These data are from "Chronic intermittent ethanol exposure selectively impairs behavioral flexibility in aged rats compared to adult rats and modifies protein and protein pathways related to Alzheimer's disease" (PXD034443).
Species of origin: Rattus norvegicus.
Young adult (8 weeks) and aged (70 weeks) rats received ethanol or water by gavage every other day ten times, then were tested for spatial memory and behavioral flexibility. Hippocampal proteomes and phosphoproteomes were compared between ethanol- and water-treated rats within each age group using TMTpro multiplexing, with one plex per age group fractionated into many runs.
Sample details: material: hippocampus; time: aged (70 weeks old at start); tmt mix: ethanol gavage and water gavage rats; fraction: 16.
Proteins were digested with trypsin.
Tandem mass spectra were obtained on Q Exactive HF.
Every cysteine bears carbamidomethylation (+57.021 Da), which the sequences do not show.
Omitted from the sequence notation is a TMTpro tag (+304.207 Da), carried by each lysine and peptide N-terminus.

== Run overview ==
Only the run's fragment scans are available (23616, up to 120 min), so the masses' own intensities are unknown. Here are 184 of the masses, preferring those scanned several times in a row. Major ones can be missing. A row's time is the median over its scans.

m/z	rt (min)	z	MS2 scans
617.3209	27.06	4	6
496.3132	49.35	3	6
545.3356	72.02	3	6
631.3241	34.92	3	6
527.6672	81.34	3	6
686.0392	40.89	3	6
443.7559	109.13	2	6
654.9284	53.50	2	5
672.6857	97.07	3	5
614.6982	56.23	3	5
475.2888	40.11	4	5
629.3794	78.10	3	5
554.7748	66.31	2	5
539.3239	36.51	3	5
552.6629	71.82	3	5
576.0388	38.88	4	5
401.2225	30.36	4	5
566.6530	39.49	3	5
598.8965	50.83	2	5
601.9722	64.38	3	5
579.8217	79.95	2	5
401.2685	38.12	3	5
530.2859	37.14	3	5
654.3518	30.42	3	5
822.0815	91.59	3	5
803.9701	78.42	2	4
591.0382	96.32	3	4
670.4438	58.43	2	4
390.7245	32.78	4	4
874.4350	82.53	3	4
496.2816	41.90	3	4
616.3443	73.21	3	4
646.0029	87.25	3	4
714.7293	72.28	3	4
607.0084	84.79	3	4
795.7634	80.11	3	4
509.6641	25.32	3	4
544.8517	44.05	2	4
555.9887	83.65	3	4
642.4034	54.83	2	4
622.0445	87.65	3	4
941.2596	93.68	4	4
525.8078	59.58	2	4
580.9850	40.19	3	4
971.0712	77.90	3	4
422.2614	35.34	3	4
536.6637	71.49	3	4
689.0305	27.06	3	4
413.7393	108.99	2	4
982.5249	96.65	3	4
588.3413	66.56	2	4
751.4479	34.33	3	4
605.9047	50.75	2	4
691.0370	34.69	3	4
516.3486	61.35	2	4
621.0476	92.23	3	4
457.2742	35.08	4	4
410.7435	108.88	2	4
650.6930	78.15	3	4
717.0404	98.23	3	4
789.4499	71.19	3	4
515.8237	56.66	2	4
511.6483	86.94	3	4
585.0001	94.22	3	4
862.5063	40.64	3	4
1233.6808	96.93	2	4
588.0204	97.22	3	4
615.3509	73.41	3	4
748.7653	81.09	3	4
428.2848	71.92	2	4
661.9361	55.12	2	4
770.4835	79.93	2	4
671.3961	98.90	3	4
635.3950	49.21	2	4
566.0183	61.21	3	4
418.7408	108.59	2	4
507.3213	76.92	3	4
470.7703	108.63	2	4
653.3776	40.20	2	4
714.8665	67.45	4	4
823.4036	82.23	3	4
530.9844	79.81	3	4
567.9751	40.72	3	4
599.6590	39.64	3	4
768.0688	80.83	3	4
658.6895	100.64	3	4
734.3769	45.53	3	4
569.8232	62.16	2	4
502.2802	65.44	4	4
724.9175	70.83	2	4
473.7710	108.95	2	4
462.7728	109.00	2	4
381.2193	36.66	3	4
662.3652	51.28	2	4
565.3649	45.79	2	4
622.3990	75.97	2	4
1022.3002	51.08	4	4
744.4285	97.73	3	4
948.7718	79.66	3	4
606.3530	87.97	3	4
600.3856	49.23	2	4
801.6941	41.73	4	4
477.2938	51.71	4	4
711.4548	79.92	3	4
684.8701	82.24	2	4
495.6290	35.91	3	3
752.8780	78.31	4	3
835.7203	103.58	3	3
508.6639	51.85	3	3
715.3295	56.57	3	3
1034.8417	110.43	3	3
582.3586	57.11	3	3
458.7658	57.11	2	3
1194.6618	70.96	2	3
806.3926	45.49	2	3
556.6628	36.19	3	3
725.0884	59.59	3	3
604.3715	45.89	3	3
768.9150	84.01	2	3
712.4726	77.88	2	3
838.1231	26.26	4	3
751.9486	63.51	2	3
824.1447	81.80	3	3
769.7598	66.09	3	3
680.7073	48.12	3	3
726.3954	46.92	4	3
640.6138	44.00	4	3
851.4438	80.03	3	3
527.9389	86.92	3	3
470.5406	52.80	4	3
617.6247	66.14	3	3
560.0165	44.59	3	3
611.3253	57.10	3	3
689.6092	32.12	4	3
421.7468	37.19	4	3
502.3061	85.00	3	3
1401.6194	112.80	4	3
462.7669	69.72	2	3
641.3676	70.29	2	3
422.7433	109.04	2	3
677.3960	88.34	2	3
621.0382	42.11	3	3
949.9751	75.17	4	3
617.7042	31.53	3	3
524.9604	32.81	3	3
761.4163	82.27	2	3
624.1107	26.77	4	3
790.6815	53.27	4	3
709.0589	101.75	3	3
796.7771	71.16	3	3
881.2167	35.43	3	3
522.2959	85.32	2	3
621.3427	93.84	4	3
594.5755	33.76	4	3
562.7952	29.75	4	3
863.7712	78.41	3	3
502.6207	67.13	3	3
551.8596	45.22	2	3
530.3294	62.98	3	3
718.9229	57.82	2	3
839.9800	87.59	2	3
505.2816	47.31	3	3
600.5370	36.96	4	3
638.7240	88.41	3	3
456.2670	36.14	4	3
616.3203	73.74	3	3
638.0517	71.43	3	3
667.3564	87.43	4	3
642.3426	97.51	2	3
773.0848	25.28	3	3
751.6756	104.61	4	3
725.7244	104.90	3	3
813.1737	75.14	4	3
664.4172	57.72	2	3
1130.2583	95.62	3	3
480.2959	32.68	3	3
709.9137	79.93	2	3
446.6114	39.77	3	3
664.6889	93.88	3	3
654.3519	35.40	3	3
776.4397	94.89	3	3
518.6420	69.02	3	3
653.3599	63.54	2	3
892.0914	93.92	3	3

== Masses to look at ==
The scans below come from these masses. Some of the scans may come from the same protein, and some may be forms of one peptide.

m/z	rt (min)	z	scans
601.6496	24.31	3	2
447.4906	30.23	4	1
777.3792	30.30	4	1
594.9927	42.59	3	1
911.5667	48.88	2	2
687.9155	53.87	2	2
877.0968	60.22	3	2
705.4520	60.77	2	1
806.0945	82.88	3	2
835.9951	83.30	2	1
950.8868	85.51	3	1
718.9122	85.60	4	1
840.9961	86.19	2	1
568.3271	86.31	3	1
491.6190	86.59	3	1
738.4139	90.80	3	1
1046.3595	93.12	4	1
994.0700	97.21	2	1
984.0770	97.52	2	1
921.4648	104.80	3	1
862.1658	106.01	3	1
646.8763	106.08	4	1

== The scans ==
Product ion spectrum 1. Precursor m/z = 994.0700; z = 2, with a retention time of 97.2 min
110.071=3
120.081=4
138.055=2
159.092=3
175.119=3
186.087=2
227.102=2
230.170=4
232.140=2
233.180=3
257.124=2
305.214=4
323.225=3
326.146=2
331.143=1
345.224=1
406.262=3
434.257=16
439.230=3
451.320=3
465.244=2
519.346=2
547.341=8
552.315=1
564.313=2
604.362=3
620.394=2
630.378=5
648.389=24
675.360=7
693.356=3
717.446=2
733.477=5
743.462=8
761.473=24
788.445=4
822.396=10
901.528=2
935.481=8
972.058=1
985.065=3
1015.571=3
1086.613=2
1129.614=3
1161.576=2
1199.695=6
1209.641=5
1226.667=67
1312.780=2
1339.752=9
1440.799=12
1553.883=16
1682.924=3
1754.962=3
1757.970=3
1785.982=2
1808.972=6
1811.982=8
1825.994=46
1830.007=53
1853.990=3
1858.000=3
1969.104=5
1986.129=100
Sequence: ELTIPNNLIGCIIGR
Confidence: 99%
Other possibilities: none close
Protein: Poly(rC) binding protein 1 (Pcbp1, A0A8I6AH91)
Annotation: 175.119 y1; 232.140 y2; 305.214 cleaved tag; 326.146 internal PNN; 331.143 internal IGC; 345.224 y3; 406.262 a1; 434.257 b1; 439.230 internal IPNN; 519.346 a2; 547.341 b2; 552.315 internal PNNLI; 620.394 a3; 630.378 b3-H2O; 648.389 b3; 675.360 y6; 733.477 a4; 743.462 b4-H2O; 761.473 b4; 788.445 y7; 901.528 y8; 985.065 parent-H2O++; 1015.571 y9; 1086.613 b7; 1129.614 y10; 1199.695 b8; 1209.641 y11-NH3; 1226.667 y11; 1312.780 b9; 1339.752 y12; 1440.799 y13; 1553.883 y14

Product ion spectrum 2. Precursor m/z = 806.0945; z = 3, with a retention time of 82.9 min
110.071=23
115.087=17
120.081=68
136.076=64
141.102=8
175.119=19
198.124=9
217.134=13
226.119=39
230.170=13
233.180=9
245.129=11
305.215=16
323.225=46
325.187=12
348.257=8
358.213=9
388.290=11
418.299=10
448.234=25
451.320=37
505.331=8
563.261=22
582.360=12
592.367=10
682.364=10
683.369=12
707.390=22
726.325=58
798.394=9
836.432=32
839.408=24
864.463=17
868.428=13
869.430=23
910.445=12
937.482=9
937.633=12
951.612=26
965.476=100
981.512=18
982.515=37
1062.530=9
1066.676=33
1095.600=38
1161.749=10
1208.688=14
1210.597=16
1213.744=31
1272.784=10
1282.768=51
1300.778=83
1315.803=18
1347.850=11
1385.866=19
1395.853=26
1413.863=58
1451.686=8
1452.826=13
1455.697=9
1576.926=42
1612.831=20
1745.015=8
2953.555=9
Sequence: SLSDEEPFLILADQHEIR
Confidence: 98%
Other possibilities: none close
Protein: LDL receptor related protein 1B (Lrp1b, F1M443)
Annotation: 110.071 immonium H; 120.081 immonium F; 175.119 y1; 305.215 cleaved tag; 358.213 internal PFL; 505.331 b2; 592.367 b3; 682.364 y5; 707.390 b4; 836.432 b5; 868.428 y7; 937.482 a6; 965.476 b6; 981.512 y8; 1062.530 b7

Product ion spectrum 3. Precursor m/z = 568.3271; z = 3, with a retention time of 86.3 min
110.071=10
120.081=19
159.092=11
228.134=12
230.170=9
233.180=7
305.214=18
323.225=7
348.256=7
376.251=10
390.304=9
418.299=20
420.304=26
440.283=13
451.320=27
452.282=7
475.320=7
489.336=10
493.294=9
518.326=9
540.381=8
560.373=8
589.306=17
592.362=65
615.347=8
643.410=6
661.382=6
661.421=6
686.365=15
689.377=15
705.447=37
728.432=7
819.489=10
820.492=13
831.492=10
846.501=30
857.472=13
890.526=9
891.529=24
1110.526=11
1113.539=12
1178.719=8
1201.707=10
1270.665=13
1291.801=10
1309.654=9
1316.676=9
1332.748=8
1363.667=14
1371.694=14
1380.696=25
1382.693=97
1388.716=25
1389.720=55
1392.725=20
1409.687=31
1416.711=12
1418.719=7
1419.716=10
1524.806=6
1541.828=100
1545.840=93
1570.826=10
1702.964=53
Sequence: no peptide assigned

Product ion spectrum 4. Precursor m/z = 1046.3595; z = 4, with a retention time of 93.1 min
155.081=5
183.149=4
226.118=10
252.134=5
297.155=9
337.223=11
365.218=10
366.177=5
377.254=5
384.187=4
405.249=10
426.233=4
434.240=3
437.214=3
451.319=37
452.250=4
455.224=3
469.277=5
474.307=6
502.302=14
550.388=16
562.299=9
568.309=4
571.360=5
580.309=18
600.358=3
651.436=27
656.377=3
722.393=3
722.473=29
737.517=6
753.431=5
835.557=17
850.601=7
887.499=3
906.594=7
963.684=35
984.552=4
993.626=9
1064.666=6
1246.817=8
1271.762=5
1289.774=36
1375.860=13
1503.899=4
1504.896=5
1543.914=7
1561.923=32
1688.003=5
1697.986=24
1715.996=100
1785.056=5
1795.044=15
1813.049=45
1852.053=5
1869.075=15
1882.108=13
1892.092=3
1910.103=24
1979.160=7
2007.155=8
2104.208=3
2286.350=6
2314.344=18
Sequence: KLLPWEEGPGPPPPPLPGPLSQPQASALATVK
Confidence: 99%
Other possibilities: none close
Protein: SH3 and multiple ankyrin repeat domains protein 1 (Shank1, Q9WV48)
Annotation: 155.081 internal GP; 226.118 internal QP; 252.134 internal PGP; 297.155 internal PQA; 365.218 internal PLPG; 384.187 internal PQAS; 405.249 internal PPPL; 426.233 internal PLSQ; 451.319 y1; 452.250 internal PGPLS; 455.224 internal PQASA; 502.302 internal PPPPL; 550.388 y2; 568.309 internal PQASAL; 580.309 internal PGPLSQ; 651.436 y3; 722.473 y4; 737.517 b1; 835.557 y5; 850.601 b2; 906.594 y6; 963.684 b3; 993.626 y7; 1064.666 y8; 1246.817 b5; 1271.762 y10-H2O; 1289.774 y10; 1375.860 b6; 1504.896 b7; 1543.914 b8-H2O; 1561.923 b8; 1688.003 a10; 1697.986 b10-H2O; 1715.996 b10; 1785.056 a11; 1795.044 b11-H2O; 1813.049 b11; 1852.053 y16-NH3; 1869.075 y16; 1882.108 a12; 1892.092 b12-H2O; 1910.103 b12; 1979.160 a13; 2007.155 b13; 2104.208 b14; 2286.350 a16; 2314.344 b16

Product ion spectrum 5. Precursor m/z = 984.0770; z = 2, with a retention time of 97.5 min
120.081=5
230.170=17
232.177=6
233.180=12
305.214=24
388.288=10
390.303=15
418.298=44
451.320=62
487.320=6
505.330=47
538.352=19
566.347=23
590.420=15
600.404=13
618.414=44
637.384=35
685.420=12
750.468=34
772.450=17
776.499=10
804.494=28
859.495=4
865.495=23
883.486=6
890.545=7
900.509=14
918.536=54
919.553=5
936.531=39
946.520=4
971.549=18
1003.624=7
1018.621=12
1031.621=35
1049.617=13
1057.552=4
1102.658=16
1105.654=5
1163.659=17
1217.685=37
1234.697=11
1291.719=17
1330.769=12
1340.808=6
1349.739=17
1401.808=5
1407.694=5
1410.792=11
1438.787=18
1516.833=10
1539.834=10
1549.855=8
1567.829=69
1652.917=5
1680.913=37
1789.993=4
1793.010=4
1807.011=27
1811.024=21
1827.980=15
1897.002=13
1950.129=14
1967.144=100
Sequence: LSIWNIADIADK
Confidence: 99%
Other possibilities: none close
Protein: WD repeat-containing protein 7 (Wdr7, Q9ERH3)
Annotation: 305.214 cleaved tag; 390.303 a1; 418.298 b1; 451.320 y1; 487.320 b2-H2O; 505.330 b2; 566.347 y2; 590.420 a3; 600.404 b3-H2O; 618.414 b3; 637.384 y3; 750.468 y4; 776.499 a4; 804.494 b4; 865.495 y5; 890.545 a5; 918.536 b5; 936.531 y6; 1003.624 a6; 1031.621 b6; 1049.617 y7; 1102.658 b7; 1163.659 y8; 1217.685 b8; 1330.769 b9; 1349.739 y9; 1401.808 b10; 1516.833 b11; 1549.855 y11; 1967.144 parent

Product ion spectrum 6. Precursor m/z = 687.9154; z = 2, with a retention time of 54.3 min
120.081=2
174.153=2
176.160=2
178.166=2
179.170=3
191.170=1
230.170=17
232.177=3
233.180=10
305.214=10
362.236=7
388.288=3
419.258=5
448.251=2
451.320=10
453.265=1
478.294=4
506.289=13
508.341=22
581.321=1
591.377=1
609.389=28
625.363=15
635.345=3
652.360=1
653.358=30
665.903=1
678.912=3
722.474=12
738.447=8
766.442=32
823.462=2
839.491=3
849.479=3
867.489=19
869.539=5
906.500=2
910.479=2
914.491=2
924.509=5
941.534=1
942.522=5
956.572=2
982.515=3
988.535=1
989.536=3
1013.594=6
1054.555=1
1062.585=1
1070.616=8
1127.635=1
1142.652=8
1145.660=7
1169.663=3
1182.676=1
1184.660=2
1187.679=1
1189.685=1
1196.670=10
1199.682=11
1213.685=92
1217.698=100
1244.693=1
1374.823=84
Sequence: GGSFLTGK
Confidence: 99%
Other possibilities: none close
Protein: WD repeat-containing protein 7 (Wdr7, Q9ERH3)
Annotation: 120.081 immonium F; 305.214 cleaved tag; 362.236 b1; 419.258 b2; 451.320 y1; 478.294 a3; 506.289 b3; 508.341 y2; 591.377 y3-H2O; 609.389 y3; 625.363 a4; 635.345 b4-H2O; 653.358 b4; 678.912 parent-H2O++; 722.474 y4; 738.447 a5; 766.442 b5; 839.491 a6; 849.479 b6-H2O; 867.489 b6; 869.539 y5; 906.500 b7-H2O; 924.509 b7; 956.572 y6; 1013.594 y7; 1374.823 parent

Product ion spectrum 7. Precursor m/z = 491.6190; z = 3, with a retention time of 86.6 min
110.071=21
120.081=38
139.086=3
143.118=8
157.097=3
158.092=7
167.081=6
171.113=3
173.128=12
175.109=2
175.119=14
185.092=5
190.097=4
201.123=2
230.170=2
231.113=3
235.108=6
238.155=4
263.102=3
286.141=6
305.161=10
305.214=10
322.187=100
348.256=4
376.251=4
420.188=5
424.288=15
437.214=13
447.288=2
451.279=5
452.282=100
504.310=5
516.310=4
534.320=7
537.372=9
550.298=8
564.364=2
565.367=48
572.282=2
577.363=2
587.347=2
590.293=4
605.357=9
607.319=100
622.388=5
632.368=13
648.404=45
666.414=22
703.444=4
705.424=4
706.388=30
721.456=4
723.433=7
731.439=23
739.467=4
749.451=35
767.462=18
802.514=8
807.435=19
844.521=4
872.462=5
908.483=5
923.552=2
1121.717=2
Sequence: FITTVGIDFR
Confidence: 99%
Other possibilities: none close
Protein: Ras-related protein Rab-27B (Rab27b, Q99P74) (or a close relative)
Annotation: 120.081 immonium F; 143.118 internal GI-CO; 157.097 internal VG; 158.092 y1-NH3; 171.113 internal GI; 173.128 internal TV-CO; 175.119 y1; 201.123 internal TV; 235.108 internal DF-CO; 263.102 internal DF; 286.141 internal GID; 305.161 y2-NH3; 305.214 cleaved tag; 322.187 y2; 420.188 y3-NH3; 424.288 a1; 437.214 y3; 452.282 b1; 537.372 a2; 550.298 y4; 565.367 b2; 590.293 y5-NH3; 607.319 y5; 648.404 b3-H2O; 666.414 b3; 706.388 y6; 739.467 a4; 749.451 b4-H2O; 767.462 b4; 807.435 y7; 908.483 y8; 923.552 b6

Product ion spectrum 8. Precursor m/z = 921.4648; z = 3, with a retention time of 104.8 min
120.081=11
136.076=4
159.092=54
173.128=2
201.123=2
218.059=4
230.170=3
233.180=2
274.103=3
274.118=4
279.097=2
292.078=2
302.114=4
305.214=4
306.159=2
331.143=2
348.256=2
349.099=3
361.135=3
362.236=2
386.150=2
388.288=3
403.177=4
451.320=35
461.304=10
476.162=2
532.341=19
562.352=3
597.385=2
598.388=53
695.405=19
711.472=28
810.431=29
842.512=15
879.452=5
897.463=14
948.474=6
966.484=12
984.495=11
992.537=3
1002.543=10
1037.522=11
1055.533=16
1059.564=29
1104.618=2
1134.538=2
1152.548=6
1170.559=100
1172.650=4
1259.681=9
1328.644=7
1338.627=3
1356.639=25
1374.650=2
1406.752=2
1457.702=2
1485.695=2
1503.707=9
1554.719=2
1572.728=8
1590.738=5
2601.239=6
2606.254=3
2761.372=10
Sequence: GVAYDSSADWFSLGCMLFK
Confidence: 99%
Other possibilities: none close
Protein: Beta-adrenergic receptor kinase 1 (Grk2, P26817)
Annotation: 120.081 immonium F; 136.076 immonium Y; 159.092 immonium W; 173.128 internal SL-CO; 201.123 internal SL; 218.059 internal GC; 274.103 internal SAD; 274.118 internal DW-CO; 279.097 internal YD; 292.078 internal CM; 302.114 internal DW; 305.214 cleaved tag; 331.143 internal LGC; 349.099 internal GCM; 361.135 internal DSSA; 362.236 b1; 451.320 y1; 461.304 b2; 532.341 b3; 598.388 y2; 695.405 b4; 711.472 y3; 810.431 b5; 842.512 y4; 879.452 b6-H2O; 897.463 b6; 966.484 b7-H2O; 984.495 b7; 1002.543 y5; 1037.522 b8-H2O; 1055.533 b8; 1059.564 y6; 1152.548 b9-H2O; 1170.559 b9; 1172.650 y7; 1259.681 y8; 1328.644 a10; 1338.627 b10-H2O; 1356.639 b10; 1406.752 y9; 1485.695 b11-H2O; 1503.707 b11; 1572.728 b12-H2O; 1590.738 b12

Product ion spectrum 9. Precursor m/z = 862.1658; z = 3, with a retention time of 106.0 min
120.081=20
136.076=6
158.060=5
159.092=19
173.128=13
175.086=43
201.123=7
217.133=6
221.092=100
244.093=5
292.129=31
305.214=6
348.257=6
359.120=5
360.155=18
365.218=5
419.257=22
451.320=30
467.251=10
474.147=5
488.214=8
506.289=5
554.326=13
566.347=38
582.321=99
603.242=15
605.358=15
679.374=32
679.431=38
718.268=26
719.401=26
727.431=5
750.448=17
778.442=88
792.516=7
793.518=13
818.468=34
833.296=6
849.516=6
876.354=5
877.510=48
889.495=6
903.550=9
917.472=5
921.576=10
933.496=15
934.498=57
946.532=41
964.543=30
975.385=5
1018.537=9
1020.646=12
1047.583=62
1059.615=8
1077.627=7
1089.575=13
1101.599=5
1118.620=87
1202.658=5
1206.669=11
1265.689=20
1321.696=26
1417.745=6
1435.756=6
Sequence: SNVNVDLAFSTLVQLIDK
Confidence: 98%
Other possibilities: none close
Protein: Rho GTPase-activating protein 35 (Arhgap35, P81128)
Annotation: 120.081 immonium F; 305.214 cleaved tag; 451.320 y1; 506.289 b2; 566.347 y2; 605.358 b3; 679.431 y3; 719.401 b4; 792.516 y4; 818.468 b5; 903.550 y5-NH3; 933.496 b6

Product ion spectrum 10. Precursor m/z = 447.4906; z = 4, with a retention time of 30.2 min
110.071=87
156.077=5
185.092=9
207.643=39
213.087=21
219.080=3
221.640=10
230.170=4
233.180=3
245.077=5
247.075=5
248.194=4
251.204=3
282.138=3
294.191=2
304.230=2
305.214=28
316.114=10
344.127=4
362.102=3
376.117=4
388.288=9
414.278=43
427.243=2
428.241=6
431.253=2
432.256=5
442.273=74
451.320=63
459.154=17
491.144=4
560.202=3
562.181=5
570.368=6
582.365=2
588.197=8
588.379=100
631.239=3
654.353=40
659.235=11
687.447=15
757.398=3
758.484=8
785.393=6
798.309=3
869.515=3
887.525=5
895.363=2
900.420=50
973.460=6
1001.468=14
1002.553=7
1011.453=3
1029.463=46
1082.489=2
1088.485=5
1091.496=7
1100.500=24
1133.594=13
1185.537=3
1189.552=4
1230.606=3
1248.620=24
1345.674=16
Sequence: HPDMDEAVHK
Confidence: 99%
Other possibilities: none close
Protein: SH3 and multiple ankyrin repeat domains protein 1 (Shank1, Q9WV48)
Annotation: 110.071 immonium H; 185.092 internal PD-CO; 213.087 internal PD; 219.080 internal DM-CO; 221.640 b1++; 245.077 internal DE; 247.075 internal DM; 305.214 cleaved tag; 316.114 internal DEA; 344.127 internal PDM; 362.102 internal DMD; 376.117 internal MDE; 414.278 a1; 442.273 b1; 451.320 y1; 459.154 internal PDMD; 491.144 internal DMDE; 570.368 y2-H2O; 588.197 internal PDMDE; 588.379 y2; 654.353 b3; 659.235 internal PDMDEA; 687.447 y3; 757.398 a4; 758.484 y4; 785.393 b4; 869.515 y5-H2O; 887.525 y5; 900.420 b5; 1001.468 a6; 1002.553 y6; 1011.453 b6-H2O; 1029.463 b6; 1082.489 b7-H2O; 1100.500 b7; 1133.594 y7; 1230.606 y8-H2O; 1248.620 y8; 1345.674 y9

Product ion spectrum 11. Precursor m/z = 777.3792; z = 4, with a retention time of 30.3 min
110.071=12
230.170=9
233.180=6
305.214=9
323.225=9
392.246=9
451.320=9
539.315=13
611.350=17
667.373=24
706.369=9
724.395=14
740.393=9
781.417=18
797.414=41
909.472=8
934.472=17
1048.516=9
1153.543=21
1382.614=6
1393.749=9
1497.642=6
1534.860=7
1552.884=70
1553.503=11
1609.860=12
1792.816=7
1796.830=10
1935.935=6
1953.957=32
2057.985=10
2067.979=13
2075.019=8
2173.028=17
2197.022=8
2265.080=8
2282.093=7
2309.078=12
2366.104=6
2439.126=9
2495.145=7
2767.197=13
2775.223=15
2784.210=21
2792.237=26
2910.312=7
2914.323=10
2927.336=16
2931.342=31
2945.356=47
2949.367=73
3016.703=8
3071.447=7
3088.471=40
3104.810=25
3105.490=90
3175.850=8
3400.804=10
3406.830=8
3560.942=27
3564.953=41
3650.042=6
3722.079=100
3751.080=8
Sequence: SFQGGQEDGGDDKENHGECK
Confidence: 99%
Other possibilities: none close
Protein: Protein phosphatase 1E (Ppm1e, Q80Z30)
Annotation: 110.071 immonium H; 305.214 cleaved tag; 392.246 b1; 451.320 y1; 539.315 b2; 611.350 y2; 667.373 b3; 724.395 b4; 740.393 y3; 781.417 b5; 797.414 y4; 909.472 b6; 934.472 y5; 1048.516 y6; 1153.543 b8; 1382.614 b11; 1497.642 b12; 1609.860 y8; 1935.935 y12-H2O; 1953.957 y12; 2173.028 b15; 2309.078 y15-NH3

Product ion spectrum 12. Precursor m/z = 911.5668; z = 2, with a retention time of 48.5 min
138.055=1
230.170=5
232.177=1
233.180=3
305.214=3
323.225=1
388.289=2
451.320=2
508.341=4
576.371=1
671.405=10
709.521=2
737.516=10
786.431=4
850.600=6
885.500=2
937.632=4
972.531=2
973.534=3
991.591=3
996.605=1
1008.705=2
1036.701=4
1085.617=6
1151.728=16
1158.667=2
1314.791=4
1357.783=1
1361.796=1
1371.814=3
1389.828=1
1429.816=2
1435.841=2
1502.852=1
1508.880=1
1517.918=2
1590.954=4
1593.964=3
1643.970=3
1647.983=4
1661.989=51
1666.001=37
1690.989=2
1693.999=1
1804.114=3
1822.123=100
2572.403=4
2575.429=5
Sequence: KLSDVYGK
Confidence: 75%
Other possibilities: none close
Annotation: 305.214 cleaved tag; 451.320 y1; 508.341 y2; 576.371 b5++; 671.405 y3; 709.521 a1; 737.516 b1; 850.600 b2; 885.500 y5; 937.632 b3; 972.531 y6; 973.534 y6 iso1; 1085.617 y7; 1151.728 b5; 1314.791 b6; 1371.814 b7; 1822.123 parent

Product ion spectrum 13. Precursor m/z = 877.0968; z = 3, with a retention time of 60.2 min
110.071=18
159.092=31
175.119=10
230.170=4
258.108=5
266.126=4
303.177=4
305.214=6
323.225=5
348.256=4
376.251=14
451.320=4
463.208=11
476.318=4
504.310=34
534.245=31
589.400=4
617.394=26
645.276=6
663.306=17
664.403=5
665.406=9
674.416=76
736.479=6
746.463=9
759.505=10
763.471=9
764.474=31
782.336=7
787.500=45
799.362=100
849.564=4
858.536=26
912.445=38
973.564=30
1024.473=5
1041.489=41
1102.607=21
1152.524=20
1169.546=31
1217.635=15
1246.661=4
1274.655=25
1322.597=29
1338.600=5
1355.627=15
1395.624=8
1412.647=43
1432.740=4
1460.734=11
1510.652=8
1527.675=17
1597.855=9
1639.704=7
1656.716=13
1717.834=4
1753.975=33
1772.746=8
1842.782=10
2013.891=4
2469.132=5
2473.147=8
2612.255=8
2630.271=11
Sequence: AQLGIADEN(+0.98)GWQEIHQACQR
Confidence: 99%
Other possibilities: none close
Protein: SH3 and multiple ankyrin repeat domains protein 1 (Shank1, Q9WV48)
Annotation: 110.071 immonium H; 159.092 immonium W; 175.119 y1; 258.108 internal QE; 266.126 internal HQ; 303.177 y2; 305.214 cleaved tag; 348.256 a1; 376.251 b1; 463.208 y3; 476.318 a2; 504.310 b2; 534.245 y4; 589.400 a3; 617.394 b3; 645.276 y5-NH3; 674.416 b4; 759.505 a5; 782.336 y6-NH3; 787.500 b5; 799.362 y6; 858.536 b6; 912.445 y7; 973.564 b7; 1041.489 y8; 1102.607 b8; 1152.524 y9-NH3; 1169.546 y9; 1217.635 b9; 1246.661 a10; 1274.655 b10; 1338.600 y10-NH3; 1355.627 y10; 1395.624 y11-NH3; 1412.647 y11; 1432.740 a11; 1460.734 b11; 1510.652 y12-NH3; 1527.675 y12; 1639.704 y13-NH3; 1656.716 y13; 1717.834 b13; 1842.782 y15

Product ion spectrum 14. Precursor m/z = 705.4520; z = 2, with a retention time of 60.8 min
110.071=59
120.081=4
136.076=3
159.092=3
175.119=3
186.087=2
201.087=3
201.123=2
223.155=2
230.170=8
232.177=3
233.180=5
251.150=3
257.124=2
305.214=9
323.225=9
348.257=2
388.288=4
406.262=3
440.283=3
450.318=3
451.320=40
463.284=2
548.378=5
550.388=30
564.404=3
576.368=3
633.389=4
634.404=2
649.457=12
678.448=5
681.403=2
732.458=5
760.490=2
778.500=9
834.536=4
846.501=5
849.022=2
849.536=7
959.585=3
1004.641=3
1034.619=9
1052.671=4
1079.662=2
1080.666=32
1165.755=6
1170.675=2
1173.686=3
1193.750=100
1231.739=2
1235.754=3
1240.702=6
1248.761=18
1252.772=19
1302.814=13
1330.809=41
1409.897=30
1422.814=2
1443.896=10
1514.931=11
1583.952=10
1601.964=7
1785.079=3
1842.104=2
Sequence: TGLGVNLK
Confidence: 90%
Other possibilities: none close
Protein: LDL receptor related protein 1B (Lrp1b, F1M443)
Annotation: 305.214 cleaved tag; 406.262 b1; 451.320 y1; 463.284 b2; 548.378 a3; 564.404 y2; 576.368 b3; 633.389 b4; 678.448 y3; 732.458 b5; 760.490 y4-NH3; 834.536 y5; 846.501 b6; 959.585 b7; 1004.641 y7; 1409.897 parent

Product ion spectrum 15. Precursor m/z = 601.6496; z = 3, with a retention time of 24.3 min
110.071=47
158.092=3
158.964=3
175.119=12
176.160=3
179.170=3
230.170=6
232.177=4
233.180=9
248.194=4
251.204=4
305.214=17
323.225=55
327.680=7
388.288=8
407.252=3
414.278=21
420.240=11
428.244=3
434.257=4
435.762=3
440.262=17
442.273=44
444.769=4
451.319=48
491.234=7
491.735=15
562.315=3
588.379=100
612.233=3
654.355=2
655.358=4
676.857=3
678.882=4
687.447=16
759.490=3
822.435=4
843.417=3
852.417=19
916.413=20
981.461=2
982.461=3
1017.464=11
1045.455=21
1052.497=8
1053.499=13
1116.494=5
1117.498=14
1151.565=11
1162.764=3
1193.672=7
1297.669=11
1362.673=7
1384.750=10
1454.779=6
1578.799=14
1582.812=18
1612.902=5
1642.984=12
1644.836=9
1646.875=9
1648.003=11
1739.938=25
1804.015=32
Against scan 10, the neutral mass is about 15.99 Da heavier. The peaks in common include scan 10's b1, b3, y1, y2 and y3. Moved by the same mass: that scan's b5 to 916.413, b6 to 1045.455, b7 to 1116.494.
Sequence: HPDM(+15.99)DEAVHK
Confidence: 99%
Other possibilities: none close
Protein: SH3 and multiple ankyrin repeat domains protein 1 (Shank1, Q9WV48)
Annotation: 110.071 immonium H; 305.214 cleaved tag; 327.680 b3++; 414.278 a1; 442.273 b1; 451.319 y1; 588.379 y2; 654.355 b3; 687.447 y3; 852.417 b5-CH4SO; 916.413 b5; 981.461 b6-CH4SO; 982.461 b6-CH4SO iso1; 1017.464 a6; 1045.455 b6; 1052.497 b7-CH4SO; 1116.494 b7; 1151.565 b8-CH4SO; 1297.669 y9-CH4SO

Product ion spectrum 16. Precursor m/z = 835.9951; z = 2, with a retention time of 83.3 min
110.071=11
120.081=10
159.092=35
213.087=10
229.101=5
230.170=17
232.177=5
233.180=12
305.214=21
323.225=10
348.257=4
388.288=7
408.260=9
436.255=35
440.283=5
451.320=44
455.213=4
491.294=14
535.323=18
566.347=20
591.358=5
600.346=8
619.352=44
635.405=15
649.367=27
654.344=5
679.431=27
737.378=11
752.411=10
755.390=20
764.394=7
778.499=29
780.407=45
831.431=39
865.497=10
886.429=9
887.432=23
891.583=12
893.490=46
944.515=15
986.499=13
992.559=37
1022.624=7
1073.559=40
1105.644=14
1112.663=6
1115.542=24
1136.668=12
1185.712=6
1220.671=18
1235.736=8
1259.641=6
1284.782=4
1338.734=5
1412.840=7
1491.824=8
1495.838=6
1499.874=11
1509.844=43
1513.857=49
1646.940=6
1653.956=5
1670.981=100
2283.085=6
Sequence: MVNMIVLDK
Confidence: 99%
Other possibilities: none close
Protein: Protein-arginine deiminase type-2 (Padi2, P20717)
Annotation: 305.214 cleaved tag; 408.260 a1; 436.255 b1; 451.320 y1; 535.323 b2; 566.347 y2; 649.367 b3; 679.431 y3; 752.411 a4; 778.499 y4; 780.407 b4; 865.497 a5; 891.583 y5; 893.490 b5; 992.559 b6; 1022.624 y6; 1105.644 b7; 1136.668 y7; 1220.671 b8; 1235.736 y8; 1670.981 parent

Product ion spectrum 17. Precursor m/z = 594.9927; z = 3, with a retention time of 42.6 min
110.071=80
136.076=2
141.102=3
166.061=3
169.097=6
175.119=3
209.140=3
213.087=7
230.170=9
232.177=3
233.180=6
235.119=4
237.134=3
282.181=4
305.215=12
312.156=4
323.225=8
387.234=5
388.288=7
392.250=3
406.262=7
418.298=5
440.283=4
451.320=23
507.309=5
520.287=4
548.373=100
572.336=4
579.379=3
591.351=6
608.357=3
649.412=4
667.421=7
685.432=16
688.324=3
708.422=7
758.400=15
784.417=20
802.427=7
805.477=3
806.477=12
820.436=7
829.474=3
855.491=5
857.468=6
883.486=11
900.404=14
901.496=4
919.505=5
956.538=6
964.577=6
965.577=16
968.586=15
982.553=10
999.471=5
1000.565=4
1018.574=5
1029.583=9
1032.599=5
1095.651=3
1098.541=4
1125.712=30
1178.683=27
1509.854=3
Sequence: unidentified

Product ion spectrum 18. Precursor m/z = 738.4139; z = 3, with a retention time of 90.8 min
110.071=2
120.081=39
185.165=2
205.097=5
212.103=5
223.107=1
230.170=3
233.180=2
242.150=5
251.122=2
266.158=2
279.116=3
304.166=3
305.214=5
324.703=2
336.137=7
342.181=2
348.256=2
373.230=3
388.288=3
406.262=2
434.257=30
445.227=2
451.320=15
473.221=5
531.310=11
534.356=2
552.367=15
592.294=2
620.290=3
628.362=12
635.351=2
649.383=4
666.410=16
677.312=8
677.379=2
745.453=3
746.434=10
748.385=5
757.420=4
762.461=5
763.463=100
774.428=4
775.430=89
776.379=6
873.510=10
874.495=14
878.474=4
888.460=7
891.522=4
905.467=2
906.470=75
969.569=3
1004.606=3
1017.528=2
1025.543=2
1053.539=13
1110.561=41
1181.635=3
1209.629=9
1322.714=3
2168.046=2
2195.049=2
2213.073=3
Sequence: EPPFMFGVLQPNTK
Confidence: 99%
Other possibilities: none close
Protein: Adipocyte plasma membrane-associated protein (Apmap, Q7TP48)
Annotation: 120.081 immonium F; 205.097 internal FG; 212.103 internal PN; 242.150 internal LQ; 251.122 internal FM-CO; 279.116 internal FM; 304.166 internal FGV; 305.214 cleaved tag; 324.703 y3-H2O++; 336.137 internal MFG; 342.181 internal PPF; 373.230 y4-H2O++; 406.262 a1; 434.257 b1; 451.320 y1; 473.221 internal PPFM; 531.310 b2; 534.356 y2-H2O; 552.367 y2; 620.290 internal PPFMF; 628.362 b3; 649.383 y3-NH3; 666.410 y3; 677.312 internal PPFMFG; 745.453 y4-H2O; 746.434 y4-NH3; 757.420 b4-H2O; 763.463 y4; 775.430 b4; 873.510 y5-H2O; 874.495 y5-NH3; 878.474 a5; 888.460 b5-H2O; 891.522 y5; 906.470 b5; 1004.606 y6; 1025.543 a6; 1053.539 b6; 1110.561 b7; 1181.635 a8; 1209.629 b8; 1322.714 b9

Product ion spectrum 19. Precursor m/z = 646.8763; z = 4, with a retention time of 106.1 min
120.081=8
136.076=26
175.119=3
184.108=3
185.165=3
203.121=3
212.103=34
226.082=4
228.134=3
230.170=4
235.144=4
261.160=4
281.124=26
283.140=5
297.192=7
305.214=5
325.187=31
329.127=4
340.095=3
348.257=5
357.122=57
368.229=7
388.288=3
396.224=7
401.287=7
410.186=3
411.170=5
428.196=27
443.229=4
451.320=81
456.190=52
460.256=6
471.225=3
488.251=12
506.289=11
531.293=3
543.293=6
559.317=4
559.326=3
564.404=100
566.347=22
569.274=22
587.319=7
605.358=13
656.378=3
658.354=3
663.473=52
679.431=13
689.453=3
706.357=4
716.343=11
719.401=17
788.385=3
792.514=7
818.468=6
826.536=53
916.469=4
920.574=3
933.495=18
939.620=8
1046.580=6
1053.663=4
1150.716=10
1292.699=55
Same neutral mass as scan 9, at another charge and at about the same time. Recurring here: that scan's b3, b4, b5, b6, y1, y2, y3 and y4.
Sequence: SNVNVDLAFSTLVQLIDK
Confidence: 99%
Other possibilities: none close
Protein: Rho GTPase-activating protein 35 (Arhgap35, P81128)
Annotation: 120.081 immonium F; 305.214 cleaved tag; 451.320 y1; 506.289 b2; 566.347 y2; 605.358 b3; 679.431 y3; 719.401 b4; 792.514 y4; 818.468 b5; 916.469 b6-NH3; 920.574 y5; 933.495 b6; 1046.580 b7

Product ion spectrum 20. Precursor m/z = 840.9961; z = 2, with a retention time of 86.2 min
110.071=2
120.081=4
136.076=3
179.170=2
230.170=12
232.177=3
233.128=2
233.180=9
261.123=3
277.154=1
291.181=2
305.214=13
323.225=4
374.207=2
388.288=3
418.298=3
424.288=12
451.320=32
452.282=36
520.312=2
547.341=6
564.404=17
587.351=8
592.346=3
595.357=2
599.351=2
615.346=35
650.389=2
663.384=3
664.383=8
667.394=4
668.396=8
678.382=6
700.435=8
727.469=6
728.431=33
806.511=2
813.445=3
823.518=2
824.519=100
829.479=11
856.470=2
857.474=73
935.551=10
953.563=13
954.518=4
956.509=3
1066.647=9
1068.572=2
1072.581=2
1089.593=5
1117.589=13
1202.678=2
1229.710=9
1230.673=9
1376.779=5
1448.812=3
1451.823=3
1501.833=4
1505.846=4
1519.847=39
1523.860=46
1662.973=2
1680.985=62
Sequence: FYLEPYLK
Confidence: 99%
Other possibilities: none close
Protein: Cytochrome b-c1 complex subunit 7 (Uqcrb, K3W4V0)
Annotation: 120.081 immonium F; 136.076 immonium Y; 233.128 internal PY-CO; 261.123 internal PY; 277.154 internal YL; 305.214 cleaved tag; 374.207 internal PYL; 424.288 a1; 451.320 y1; 452.282 b1; 564.404 y2; 587.351 a2; 615.346 b2; 700.435 a3; 727.469 y3; 728.431 b3; 806.511 y4-H2O; 824.519 y4; 829.479 a4; 857.474 b4; 935.551 y5-H2O; 953.563 y5; 954.518 b5; 1066.647 y6; 1089.593 a6; 1117.589 b6; 1202.678 a7; 1229.710 y7; 1230.673 b7; 1680.985 parent

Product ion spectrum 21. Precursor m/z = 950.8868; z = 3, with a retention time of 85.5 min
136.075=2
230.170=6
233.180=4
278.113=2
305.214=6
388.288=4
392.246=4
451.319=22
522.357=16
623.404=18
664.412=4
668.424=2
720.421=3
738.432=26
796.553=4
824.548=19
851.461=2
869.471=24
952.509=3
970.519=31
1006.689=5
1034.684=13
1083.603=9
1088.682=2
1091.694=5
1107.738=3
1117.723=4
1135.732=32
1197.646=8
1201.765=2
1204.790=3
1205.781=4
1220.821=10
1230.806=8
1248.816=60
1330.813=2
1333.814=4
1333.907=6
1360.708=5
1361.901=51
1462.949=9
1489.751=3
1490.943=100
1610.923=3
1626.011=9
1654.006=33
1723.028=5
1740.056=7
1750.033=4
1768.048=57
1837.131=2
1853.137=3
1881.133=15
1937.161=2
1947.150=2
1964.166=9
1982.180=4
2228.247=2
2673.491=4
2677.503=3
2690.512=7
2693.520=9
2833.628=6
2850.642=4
Sequence: SKPLTLLEYNLTMDTAK
Confidence: 99%
Other possibilities: none close
Protein: WD repeat-containing protein 7 (Wdr7, Q9ERH3)
Annotation: 136.075 immonium Y; 278.113 internal YN; 305.214 cleaved tag; 392.246 b1; 451.319 y1; 522.357 y2; 623.404 y3; 720.421 y4-H2O; 738.432 y4; 796.553 a2; 824.548 b2; 851.461 y5-H2O; 869.471 y5; 952.509 y6-H2O; 970.519 y6; 1006.689 a4; 1034.684 b4; 1083.603 y7; 1107.738 a5; 1117.723 b5-H2O; 1135.732 b5; 1197.646 y8; 1220.821 a6; 1230.806 b6-H2O; 1248.816 b6; 1333.907 a7; 1360.708 y9; 1361.901 b7; 1462.949 a8; 1489.751 y10; 1490.943 b8; 1626.011 a9; 1654.006 b9; 1740.056 a10; 1750.033 b10-H2O; 1768.048 b10; 1853.137 a11; 1881.133 b11; 1964.166 b12-H2O; 1982.180 b12; 2228.247 b14; 2850.642 parent

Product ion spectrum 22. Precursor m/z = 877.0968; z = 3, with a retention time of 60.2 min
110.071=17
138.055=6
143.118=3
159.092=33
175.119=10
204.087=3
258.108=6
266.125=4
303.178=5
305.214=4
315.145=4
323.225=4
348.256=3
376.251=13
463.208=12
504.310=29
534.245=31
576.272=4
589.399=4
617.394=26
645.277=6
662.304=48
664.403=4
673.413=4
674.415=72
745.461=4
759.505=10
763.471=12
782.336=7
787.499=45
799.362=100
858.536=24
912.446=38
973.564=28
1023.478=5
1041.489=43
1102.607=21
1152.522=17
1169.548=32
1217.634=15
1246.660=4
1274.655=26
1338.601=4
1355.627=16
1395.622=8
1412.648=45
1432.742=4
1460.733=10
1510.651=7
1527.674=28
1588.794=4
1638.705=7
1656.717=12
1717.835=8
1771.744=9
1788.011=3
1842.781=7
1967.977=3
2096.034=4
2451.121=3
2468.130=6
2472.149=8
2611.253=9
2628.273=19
The same precursor as scan 13 and at about the same time. Recurring here: scan 13's y7, y8, y9, y10, y11, y12, y13 and y15.
Sequence: AQLGIADEN(+0.98)GWQEIHQACQR
Confidence: 99%
Other possibilities: none close
Protein: SH3 and multiple ankyrin repeat domains protein 1 (Shank1, Q9WV48)
Annotation: 110.071 immonium H; 159.092 immonium W; 175.119 y1; 258.108 internal QE; 266.125 internal HQ; 303.178 y2; 305.214 cleaved tag; 315.145 internal WQ; 348.256 a1; 376.251 b1; 463.208 y3; 504.310 b2; 534.245 y4; 576.272 y9-H2O++; 589.399 a3; 617.394 b3; 645.277 y5-NH3; 662.304 y5; 674.415 b4; 759.505 a5; 782.336 y6-NH3; 787.499 b5; 799.362 y6; 858.536 b6; 912.446 y7; 973.564 b7; 1023.478 y8-H2O; 1041.489 y8; 1102.607 b8; 1152.522 y9-NH3; 1169.548 y9; 1217.634 b9; 1246.660 a10; 1274.655 b10; 1338.601 y10-NH3; 1355.627 y10; 1395.622 y11-NH3; 1412.648 y11; 1432.742 a11; 1460.733 b11; 1510.651 y12-NH3; 1527.674 y12; 1588.794 b12; 1638.705 y13-H2O; 1656.717 y13; 1717.835 b13; 1771.744 y14; 1842.781 y15; 1967.977 b15; 2096.034 b16

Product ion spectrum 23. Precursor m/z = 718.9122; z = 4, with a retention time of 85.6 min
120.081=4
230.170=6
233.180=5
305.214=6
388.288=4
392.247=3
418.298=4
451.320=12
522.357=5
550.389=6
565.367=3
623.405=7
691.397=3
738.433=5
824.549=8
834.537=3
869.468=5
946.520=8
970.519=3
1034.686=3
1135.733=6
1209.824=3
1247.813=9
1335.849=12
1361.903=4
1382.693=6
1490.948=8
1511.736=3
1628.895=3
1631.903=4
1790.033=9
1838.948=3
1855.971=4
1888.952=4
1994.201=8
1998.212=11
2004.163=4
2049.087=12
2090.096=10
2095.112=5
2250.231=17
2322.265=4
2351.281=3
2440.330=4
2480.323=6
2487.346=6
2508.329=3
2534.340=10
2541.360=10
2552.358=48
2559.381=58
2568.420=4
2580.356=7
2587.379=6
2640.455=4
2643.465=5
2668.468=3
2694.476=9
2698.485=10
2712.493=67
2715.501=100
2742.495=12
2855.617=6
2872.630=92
Sequence: none found

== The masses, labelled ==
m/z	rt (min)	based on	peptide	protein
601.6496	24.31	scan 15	HPDM(+15.99)DEAVHK	Shank1
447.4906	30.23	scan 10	HPDMDEAVHK	Shank1
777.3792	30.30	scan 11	SFQGGQEDGGDDKENHGECK	Ppm1e
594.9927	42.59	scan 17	unlabelled	-
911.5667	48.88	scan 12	KLSDVYGK (uncertain)	-
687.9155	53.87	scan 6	GGSFLTGK	Wdr7
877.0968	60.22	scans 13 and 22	AQLGIADEN(+0.98)GWQEIHQACQR	Shank1
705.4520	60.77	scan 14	TGLGVNLK	Lrp1b
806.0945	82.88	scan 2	SLSDEEPFLILADQHEIR	Lrp1b
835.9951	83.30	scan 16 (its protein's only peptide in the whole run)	MVNMIVLDK	Padi2 (rests on one peptide)
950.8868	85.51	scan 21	SKPLTLLEYNLTMDTAK	Wdr7
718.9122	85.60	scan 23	unlabelled	-
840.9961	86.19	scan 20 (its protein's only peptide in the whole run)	FYLEPYLK	Uqcrb (rests on one peptide)
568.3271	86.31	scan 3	unlabelled	-
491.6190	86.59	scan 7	FITTVGIDFR	Rab27b (or a close relative)
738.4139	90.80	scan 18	EPPFMFGVLQPNTK	Apmap
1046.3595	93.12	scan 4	KLLPWEEGPGPPPPPLPGPLSQPQASALATVK	Shank1
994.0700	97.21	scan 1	ELTIPNNLIGCIIGR	Pcbp1
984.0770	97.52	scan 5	LSIWNIADIADK	Wdr7
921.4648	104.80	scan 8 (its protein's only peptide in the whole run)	GVAYDSSADWFSLGCMLFK	Grk2 (rests on one peptide)
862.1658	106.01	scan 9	SNVNVDLAFSTLVQLIDK	Arhgap35
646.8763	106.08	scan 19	SNVNVDLAFSTLVQLIDK	Arhgap35

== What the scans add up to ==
- Scans 2 and 14: 2 peptides of LDL receptor related protein 1B (Lrp1b, F1M443). These scans cover residues 1801-1808 and 2686-2703 of its 4243 residues.
- Scans 4, 10, 13, 15 and 22: 3 peptides of SH3 and multiple ankyrin repeat domains protein 1 (Shank1, Q9WV48). These scans cover residues 305-324, 759-768 and 1842-1873 of its 2167 residues.
- Scans 5, 6 and 21: 3 peptides of WD repeat-containing protein 7 (Wdr7, Q9ERH3). These scans cover residues 353-364, 730-737 and 785-801 of its 1488 residues.